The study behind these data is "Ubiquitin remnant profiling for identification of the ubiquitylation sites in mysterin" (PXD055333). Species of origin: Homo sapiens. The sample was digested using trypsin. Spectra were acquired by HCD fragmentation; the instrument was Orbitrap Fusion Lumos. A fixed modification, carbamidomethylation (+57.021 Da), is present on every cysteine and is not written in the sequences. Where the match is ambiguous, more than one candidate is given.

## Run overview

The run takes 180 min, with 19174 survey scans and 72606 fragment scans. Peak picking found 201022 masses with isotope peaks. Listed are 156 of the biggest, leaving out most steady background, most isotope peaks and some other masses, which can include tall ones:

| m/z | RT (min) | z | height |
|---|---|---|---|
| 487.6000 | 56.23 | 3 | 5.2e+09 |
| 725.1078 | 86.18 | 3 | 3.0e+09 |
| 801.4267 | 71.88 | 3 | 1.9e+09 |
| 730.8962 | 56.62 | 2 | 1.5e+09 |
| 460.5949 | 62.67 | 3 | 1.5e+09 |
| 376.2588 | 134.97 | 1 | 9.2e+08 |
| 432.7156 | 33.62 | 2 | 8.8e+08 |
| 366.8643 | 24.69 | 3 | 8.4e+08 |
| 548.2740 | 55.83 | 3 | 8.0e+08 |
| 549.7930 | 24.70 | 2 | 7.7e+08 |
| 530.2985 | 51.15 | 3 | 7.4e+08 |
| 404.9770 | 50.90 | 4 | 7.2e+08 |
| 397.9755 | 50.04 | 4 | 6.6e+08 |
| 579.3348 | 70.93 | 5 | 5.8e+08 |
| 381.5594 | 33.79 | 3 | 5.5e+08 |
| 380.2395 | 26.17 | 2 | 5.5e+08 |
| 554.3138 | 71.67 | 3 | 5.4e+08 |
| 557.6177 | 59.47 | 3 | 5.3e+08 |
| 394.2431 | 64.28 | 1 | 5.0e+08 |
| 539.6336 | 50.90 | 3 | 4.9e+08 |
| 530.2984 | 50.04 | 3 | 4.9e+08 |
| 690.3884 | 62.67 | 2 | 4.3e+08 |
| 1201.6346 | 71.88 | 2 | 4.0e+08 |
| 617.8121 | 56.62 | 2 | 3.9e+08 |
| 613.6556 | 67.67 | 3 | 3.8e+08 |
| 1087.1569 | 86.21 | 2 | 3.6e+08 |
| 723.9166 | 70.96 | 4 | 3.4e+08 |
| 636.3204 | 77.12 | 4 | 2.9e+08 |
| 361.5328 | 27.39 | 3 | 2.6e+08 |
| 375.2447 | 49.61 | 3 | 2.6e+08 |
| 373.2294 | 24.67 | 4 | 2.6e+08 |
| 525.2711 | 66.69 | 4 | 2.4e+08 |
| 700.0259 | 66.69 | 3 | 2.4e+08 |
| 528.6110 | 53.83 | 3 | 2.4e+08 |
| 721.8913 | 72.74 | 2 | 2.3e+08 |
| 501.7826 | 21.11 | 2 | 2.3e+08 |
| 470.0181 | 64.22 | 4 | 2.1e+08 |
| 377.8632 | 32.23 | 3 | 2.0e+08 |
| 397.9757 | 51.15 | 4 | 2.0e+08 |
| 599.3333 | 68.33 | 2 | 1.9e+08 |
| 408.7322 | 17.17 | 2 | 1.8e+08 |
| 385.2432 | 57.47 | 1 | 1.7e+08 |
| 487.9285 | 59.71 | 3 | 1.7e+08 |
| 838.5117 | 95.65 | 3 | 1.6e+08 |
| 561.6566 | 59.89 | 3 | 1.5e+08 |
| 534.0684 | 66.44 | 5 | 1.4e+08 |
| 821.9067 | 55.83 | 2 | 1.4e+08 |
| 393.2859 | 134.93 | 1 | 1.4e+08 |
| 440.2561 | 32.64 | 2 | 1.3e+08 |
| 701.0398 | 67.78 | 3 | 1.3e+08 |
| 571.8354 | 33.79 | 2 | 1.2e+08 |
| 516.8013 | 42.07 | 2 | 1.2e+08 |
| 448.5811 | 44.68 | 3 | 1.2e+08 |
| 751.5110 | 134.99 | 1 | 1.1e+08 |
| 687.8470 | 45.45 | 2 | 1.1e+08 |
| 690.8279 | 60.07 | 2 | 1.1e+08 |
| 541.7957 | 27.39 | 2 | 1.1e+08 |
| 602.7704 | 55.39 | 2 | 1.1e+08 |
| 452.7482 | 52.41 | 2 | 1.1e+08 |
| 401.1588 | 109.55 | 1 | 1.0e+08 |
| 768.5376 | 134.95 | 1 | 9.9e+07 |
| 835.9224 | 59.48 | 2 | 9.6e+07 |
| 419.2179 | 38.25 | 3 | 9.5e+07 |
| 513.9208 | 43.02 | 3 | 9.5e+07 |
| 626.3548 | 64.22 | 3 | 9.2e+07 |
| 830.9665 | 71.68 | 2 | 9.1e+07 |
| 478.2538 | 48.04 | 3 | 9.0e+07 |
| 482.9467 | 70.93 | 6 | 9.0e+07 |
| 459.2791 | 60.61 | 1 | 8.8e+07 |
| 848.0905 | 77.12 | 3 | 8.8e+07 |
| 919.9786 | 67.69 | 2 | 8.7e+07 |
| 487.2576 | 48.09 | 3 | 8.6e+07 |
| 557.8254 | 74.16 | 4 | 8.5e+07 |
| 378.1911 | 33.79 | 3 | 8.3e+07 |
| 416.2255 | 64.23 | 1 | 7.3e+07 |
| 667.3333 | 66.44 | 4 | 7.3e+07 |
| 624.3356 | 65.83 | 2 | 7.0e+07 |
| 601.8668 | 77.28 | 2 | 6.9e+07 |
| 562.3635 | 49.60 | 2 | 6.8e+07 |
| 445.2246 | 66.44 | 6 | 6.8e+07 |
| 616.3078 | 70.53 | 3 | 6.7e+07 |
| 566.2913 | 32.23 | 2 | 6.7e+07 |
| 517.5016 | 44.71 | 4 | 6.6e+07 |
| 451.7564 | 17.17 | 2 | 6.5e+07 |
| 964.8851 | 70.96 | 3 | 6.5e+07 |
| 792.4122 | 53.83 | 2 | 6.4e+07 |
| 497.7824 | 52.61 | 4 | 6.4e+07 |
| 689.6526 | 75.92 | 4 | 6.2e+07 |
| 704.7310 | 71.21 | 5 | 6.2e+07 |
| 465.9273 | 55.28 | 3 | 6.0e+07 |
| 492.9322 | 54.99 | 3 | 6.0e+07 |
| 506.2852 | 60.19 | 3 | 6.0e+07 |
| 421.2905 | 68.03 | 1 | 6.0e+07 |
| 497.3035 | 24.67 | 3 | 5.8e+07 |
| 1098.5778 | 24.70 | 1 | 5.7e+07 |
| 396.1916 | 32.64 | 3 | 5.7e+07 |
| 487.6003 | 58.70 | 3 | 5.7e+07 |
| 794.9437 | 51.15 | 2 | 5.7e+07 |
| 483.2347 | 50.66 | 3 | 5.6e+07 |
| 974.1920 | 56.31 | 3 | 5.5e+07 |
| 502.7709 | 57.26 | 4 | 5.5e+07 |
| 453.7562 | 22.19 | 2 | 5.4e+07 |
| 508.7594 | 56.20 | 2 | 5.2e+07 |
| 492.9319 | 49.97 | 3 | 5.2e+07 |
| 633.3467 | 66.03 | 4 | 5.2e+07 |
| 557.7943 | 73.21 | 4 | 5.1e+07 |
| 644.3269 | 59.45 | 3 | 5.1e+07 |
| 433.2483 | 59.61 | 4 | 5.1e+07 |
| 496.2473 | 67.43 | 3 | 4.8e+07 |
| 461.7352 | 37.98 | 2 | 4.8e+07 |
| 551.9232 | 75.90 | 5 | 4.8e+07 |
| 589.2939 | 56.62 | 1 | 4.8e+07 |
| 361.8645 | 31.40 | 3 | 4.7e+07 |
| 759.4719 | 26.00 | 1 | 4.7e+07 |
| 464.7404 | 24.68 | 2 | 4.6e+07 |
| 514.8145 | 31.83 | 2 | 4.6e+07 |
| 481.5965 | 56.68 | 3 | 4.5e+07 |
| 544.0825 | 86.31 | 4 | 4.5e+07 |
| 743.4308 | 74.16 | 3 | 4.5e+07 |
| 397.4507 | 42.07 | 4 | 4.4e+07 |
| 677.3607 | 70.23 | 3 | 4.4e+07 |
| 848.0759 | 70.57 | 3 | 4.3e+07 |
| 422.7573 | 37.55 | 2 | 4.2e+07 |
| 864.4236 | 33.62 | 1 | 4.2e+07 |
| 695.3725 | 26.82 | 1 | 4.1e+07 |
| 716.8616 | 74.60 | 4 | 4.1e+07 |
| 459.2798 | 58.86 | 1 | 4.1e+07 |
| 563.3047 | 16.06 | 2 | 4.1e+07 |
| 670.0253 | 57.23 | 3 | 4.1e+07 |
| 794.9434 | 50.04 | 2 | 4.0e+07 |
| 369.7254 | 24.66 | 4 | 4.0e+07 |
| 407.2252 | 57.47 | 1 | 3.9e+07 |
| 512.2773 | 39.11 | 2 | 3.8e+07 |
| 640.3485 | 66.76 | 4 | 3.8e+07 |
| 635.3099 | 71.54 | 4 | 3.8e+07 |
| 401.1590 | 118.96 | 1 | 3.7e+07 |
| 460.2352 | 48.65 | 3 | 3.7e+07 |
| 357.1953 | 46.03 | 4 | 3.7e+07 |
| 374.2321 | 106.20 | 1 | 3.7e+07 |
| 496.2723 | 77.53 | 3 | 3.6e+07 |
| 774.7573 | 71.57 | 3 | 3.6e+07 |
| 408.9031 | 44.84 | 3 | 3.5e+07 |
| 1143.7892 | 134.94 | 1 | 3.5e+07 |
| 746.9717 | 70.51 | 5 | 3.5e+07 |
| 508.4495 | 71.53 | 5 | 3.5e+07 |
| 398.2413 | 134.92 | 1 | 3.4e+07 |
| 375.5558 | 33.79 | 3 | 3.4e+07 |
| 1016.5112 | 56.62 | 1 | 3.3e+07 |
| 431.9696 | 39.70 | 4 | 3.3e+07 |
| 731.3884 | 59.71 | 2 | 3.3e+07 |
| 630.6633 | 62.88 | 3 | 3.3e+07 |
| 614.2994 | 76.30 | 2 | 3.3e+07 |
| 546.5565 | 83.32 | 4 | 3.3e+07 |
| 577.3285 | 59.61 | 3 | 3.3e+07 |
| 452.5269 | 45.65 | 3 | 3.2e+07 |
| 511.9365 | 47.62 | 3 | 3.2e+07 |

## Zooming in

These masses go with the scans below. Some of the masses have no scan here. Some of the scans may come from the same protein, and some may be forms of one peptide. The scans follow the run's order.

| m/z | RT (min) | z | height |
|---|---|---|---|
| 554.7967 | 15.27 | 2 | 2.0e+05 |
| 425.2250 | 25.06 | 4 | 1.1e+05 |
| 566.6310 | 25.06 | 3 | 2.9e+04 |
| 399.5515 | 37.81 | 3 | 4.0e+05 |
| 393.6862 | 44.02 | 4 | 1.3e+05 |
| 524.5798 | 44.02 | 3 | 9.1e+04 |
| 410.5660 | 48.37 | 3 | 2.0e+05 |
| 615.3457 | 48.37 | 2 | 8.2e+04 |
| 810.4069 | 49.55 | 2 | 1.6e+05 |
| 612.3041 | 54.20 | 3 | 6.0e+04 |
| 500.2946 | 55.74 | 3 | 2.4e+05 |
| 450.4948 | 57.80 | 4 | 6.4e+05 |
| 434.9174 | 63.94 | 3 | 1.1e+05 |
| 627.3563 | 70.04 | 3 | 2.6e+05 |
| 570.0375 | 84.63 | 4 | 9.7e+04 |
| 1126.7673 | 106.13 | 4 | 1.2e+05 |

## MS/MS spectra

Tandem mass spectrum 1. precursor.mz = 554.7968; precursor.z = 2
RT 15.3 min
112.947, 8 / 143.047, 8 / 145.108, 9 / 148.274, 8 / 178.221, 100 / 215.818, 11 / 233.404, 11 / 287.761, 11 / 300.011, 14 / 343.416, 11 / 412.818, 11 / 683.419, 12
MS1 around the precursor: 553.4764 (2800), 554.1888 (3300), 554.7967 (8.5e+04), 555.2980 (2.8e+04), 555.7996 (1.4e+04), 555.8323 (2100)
ID: SNSHPVKPSR
Reliability: 0.60
Labelled peaks: 683.419: y6

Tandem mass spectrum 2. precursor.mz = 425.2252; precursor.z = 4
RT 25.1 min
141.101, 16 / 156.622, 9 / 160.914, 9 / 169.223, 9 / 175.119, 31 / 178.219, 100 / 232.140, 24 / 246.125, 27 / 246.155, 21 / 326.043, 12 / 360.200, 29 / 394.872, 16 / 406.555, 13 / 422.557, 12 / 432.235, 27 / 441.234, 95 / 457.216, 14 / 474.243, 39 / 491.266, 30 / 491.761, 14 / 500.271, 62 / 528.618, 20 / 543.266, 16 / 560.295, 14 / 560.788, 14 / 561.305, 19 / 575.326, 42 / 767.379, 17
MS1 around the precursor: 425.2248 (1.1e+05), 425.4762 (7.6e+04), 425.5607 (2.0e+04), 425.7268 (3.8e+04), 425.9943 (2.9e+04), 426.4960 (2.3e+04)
ID: RRPEQVDTK(gg)NQGR
Reliability: 0.99
Labelled peaks: 175.119: y1 | 232.140: y2 | 360.200: y3 | 432.235: b7-H2O(2+) | 441.234: b7(2+) | 457.216: y4-NH3 | 474.243: y4 | 491.761: b8(2+)

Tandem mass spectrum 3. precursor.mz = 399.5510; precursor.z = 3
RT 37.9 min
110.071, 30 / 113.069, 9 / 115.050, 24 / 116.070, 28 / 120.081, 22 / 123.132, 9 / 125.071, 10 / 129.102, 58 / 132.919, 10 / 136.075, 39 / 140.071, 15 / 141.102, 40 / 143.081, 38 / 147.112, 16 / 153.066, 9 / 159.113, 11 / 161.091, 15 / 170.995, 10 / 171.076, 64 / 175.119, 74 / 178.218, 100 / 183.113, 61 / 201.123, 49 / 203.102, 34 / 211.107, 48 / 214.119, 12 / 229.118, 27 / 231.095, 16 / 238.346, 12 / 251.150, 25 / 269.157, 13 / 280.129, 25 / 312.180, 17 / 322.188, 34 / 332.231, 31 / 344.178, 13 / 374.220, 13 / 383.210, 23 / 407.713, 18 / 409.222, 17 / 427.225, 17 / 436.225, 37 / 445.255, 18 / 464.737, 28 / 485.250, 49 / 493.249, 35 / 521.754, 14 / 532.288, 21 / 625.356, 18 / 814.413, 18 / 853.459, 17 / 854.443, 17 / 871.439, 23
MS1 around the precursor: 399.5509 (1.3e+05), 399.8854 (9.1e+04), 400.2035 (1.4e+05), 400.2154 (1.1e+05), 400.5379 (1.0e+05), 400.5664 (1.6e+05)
ID: TEIDLK(gg)AHR
Reliability: 0.99
Labelled peaks: 110.071: immonium H | 175.119: y1 | 203.102: a2 | 231.095: b2 | 312.180: y2 | 344.178: b3 | 383.210: y3 | 407.713: b6(2+) | 427.225: y6(2+) | 625.356: y4 | 814.413: b6 | 853.459: y6

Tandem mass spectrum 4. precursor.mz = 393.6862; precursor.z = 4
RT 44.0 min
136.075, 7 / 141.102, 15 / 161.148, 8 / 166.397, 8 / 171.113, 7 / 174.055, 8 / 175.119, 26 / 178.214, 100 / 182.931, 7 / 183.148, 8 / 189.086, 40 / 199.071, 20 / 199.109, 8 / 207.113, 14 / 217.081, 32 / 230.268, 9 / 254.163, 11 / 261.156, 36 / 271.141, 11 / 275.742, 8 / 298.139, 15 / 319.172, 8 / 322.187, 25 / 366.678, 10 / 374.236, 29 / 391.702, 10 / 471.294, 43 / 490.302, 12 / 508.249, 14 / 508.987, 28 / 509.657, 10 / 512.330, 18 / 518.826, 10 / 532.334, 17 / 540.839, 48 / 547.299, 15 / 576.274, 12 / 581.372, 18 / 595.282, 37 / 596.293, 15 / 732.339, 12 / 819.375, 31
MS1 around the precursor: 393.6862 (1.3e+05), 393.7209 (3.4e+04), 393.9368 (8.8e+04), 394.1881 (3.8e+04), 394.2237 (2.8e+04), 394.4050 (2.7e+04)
ID: FSEFK(gg)SHSGEFR
Reliability: 0.99
Labelled peaks: 175.119: y1 | 207.113: a2 | 322.187: y2 | 366.678: y6(2+) | 508.249: y4 | 595.282: y5 | 732.339: y6 | 819.375: y7

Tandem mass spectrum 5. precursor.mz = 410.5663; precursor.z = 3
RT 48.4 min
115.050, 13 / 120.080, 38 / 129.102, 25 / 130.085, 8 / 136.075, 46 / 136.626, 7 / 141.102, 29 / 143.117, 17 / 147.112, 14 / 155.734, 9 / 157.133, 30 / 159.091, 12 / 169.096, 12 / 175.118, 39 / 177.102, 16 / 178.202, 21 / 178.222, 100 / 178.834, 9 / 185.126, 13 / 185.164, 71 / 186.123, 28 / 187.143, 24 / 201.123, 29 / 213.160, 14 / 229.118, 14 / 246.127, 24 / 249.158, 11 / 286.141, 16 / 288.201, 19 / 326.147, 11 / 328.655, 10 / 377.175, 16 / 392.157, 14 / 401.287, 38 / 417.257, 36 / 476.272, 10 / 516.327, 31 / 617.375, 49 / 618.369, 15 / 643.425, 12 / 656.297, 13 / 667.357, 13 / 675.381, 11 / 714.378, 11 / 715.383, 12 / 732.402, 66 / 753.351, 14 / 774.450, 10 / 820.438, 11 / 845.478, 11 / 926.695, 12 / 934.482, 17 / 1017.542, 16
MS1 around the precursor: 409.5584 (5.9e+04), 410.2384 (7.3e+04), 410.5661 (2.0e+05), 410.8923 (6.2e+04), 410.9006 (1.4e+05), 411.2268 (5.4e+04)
ID: VIGDLDTVK(gg)R
Reliability: 0.99
Labelled peaks: 175.118: y1 | 185.164: a2 | 213.160: b2 | 286.141: internal-IGD | 417.257: y2 | 516.327: y3 | 617.375: y4 | 714.378: b7 | 715.383: y5-NH3 | 732.402: y5 | 845.478: y6 | 1017.542: y8

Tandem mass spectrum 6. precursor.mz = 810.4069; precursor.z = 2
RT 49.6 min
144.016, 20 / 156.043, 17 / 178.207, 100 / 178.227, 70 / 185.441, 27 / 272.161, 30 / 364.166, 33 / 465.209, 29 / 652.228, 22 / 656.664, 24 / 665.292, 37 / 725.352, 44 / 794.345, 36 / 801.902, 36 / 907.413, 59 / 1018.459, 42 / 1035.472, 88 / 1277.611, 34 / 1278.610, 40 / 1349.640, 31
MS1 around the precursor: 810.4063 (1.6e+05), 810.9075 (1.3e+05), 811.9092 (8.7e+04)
ID: GLTAK(gg)QLEAETGCK
Reliability: 0.99
Labelled peaks: 272.161: b3 | 364.166: y3 | 465.209: y4 | 665.292: y6 | 725.352: y12(2+) | 794.345: y7 | 801.902: precursor-NH3(2+) | 907.413: y8 | 1018.459: y9-NH3 | 1035.472: y9 | 1277.611: y10 | 1278.610: y10 13C

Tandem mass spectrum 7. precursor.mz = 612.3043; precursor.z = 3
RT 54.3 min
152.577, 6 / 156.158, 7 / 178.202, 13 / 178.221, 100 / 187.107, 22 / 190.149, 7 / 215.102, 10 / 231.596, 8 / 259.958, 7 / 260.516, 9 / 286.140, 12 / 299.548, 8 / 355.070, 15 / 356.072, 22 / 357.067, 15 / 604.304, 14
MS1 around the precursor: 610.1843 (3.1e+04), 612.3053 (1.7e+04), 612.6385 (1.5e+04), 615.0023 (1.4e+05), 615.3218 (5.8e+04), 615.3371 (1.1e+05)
ID: DVAVDTVK(gg)TGMGGATGNK
Reliability: 0.60
Labelled peaks: 187.107: a2 | 215.102: b2 | 286.140: b3 | 604.304: y7

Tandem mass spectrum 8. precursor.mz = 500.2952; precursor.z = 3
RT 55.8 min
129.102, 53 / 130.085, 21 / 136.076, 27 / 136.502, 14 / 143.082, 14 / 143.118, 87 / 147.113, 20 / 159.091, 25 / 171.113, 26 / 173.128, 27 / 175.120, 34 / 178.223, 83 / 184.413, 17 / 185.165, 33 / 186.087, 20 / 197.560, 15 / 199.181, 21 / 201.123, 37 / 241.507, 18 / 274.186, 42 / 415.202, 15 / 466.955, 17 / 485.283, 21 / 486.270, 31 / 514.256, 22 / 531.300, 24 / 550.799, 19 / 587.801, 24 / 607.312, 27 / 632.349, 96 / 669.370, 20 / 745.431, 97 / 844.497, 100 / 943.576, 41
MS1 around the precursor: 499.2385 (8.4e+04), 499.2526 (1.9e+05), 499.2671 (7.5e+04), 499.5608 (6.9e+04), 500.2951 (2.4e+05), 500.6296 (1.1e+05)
ID: AVSLGQVVITK(gg)NR
Reliability: 0.99
Labelled peaks: 143.118: a2 | 171.113: b2 | 173.128: internal-SL-CO | 175.120: y1 | 186.087: internal-GQ | 201.123: internal-SL | 531.300: y3 | 632.349: y4 | 745.431: y5 | 844.497: y6 | 943.576: y7

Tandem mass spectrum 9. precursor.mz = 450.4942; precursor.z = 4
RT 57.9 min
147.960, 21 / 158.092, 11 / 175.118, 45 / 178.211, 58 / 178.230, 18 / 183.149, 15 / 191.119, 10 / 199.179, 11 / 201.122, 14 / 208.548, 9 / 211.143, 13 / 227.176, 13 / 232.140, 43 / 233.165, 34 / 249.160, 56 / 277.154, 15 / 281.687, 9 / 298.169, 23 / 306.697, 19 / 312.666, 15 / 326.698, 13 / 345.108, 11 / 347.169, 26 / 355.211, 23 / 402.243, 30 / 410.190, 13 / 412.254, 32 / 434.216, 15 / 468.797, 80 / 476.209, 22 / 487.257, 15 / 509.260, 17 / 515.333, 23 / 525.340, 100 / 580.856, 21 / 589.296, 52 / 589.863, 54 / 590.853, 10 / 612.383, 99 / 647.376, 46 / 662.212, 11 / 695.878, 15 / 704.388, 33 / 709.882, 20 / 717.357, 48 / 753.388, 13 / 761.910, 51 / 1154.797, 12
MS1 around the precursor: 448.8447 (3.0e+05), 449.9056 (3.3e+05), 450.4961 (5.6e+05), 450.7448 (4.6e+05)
ID: YLDNDELLK(gg)HLRR
Reliability: 0.99
Labelled peaks: 158.092: y1-NH3 | 175.118: y1 | 199.179: internal-LL-CO | 227.176: internal-LL | 249.160: a2 | 277.154: b2 | 345.108: internal-DND | 412.254: y5(2+) | 468.797: y6(2+) | 525.340: y7(2+) | 580.856: y8-H2O(2+) | 589.863: y8(2+) | 647.376: y9(2+) | 695.878: y10-NH3(2+) | 704.388: y10(2+) | 753.388: y11-NH3(2+) | 761.910: y11(2+)

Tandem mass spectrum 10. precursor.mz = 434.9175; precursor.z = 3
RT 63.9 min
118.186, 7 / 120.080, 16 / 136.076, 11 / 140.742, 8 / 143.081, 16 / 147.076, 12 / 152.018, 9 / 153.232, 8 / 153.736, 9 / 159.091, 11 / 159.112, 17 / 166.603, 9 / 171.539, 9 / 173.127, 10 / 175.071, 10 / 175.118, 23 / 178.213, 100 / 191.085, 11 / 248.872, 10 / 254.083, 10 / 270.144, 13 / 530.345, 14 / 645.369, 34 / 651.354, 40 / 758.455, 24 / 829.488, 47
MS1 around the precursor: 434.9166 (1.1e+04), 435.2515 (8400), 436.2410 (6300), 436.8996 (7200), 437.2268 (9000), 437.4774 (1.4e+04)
ID: SSLSVALDK(gg)LR
Reliability: 0.99
Labelled peaks: 147.076: a2 | 175.071: b2 | 175.118: y1 | 270.144: b3-H2O | 530.345: y3 | 645.369: y4 | 758.455: y5 | 829.488: y6

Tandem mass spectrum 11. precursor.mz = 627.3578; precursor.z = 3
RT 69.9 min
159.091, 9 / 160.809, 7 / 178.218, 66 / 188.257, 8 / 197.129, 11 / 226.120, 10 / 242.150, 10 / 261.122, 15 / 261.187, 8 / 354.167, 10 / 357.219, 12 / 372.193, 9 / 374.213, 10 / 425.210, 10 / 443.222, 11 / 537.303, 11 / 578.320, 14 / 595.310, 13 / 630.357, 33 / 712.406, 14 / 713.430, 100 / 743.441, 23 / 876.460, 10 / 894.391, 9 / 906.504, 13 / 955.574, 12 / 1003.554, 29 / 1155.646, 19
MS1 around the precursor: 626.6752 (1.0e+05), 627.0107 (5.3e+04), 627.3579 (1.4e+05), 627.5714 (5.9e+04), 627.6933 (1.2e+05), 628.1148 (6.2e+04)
ID: QLEALGLAEK(gg)PQLVTR
Reliability: 0.90
Labelled peaks: 226.120: internal-PQ | 242.150: b2 | 354.167: b3-NH3 | 357.219: y6(2+) | 443.222: internal-AEK(gg) | 537.303: b5-H2O | 595.310: b6-NH3 | 713.430: y6 | 955.574: y7 | 1155.646: y9

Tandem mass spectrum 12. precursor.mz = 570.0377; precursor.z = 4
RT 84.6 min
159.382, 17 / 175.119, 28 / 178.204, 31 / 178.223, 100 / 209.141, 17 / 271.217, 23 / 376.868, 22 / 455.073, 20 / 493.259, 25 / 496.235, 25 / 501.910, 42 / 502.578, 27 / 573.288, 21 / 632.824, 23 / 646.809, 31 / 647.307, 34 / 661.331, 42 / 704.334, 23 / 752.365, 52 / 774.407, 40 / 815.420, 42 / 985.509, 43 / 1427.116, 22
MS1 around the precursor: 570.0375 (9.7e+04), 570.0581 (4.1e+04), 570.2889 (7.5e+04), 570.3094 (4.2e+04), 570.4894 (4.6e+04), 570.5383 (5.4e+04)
ID: K(gg)LMSSLPNFCGIFNHLER
Reliability: 0.90
Labelled peaks: 175.119: y1 | 493.259: b8(2+) | 501.910: y12(3+) | 573.288: y9(2+) | 646.809: b10(2+) | 647.307: b10(2+) 13C | 661.331: b5 | 752.365: y12(2+) | 774.407: b6 | 815.420: y6 | 985.509: b8

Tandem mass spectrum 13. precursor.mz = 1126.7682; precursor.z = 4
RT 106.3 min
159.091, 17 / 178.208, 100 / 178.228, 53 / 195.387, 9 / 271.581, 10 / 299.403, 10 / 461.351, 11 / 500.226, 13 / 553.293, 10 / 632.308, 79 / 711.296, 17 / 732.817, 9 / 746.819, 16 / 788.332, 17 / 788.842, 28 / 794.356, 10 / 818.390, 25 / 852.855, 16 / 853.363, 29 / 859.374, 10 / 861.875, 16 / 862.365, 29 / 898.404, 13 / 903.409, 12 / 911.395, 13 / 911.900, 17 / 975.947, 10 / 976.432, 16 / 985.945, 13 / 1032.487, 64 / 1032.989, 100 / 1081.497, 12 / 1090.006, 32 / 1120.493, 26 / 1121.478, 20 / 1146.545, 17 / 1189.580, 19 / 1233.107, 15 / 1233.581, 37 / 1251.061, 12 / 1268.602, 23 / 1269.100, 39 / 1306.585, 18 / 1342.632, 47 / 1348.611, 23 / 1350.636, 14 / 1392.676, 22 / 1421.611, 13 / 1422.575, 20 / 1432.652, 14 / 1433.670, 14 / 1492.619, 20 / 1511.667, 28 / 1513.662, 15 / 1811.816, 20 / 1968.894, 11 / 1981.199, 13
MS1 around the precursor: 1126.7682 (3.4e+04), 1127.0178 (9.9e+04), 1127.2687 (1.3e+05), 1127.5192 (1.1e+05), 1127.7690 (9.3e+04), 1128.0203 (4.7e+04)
ID: unidentified

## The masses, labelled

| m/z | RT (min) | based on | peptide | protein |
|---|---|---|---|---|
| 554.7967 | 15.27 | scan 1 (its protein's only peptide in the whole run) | SNSHPVKPSR (uncertain) | ZFP57, if the peptide is right (rests on one peptide) |
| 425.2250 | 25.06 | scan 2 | RRPEQVDTK(gg)NQGR | MIB2 |
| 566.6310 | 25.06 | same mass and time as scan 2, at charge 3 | RRPEQVDTK(gg)NQGR | MIB2 |
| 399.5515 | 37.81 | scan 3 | TEIDLK(gg)AHR | ZNF598 |
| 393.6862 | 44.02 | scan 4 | FSEFK(gg)SHSGEFR | ZNF598 |
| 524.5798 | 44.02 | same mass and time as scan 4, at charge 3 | FSEFK(gg)SHSGEFR | ZNF598 |
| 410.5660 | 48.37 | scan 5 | VIGDLDTVK(gg)R | MIB2 |
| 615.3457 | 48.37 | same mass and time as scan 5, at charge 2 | VIGDLDTVK(gg)R | MIB2 |
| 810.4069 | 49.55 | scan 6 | GLTAK(gg)QLEAETGCK | QKI |
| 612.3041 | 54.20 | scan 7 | DVAVDTVK(gg)TGMGGATGNK (uncertain) | SYNJ1, if the peptide is right |
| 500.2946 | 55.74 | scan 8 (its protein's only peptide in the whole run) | AVSLGQVVITK(gg)NR | KDM4B (rests on one peptide) |
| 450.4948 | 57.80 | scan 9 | YLDNDELLK(gg)HLRR | ZNF598 |
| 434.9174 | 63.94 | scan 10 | SSLSVALDK(gg)LR | MIB2 |
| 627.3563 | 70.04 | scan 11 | QLEALGLAEK(gg)PQLVTR | SYNJ1 |
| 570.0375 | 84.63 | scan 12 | K(gg)LMSSLPNFCGIFNHLER | QKI |
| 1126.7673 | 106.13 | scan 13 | unknown | - |

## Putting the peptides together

- Scans 2, 5 and 10: 3 peptides of E3 ubiquitin-protein ligase MIB2 (MIB2, Q96AX9). These scans cover residues 336-345, 414-424 and 454-466 of its 955 residues.
- Scans 3, 4 and 9: 3 peptides of E3 ubiquitin-protein ligase ZNF598 (ZNF598, Q86UK7). These scans cover residues 196-208, 258-266 and 775-786 of its 904 residues.
- Scans 6 and 12: 2 peptides of KH domain-containing RNA-binding protein QKI (QKI, Q96PU8). These scans cover residues 26-43 and 107-120 of its 341 residues.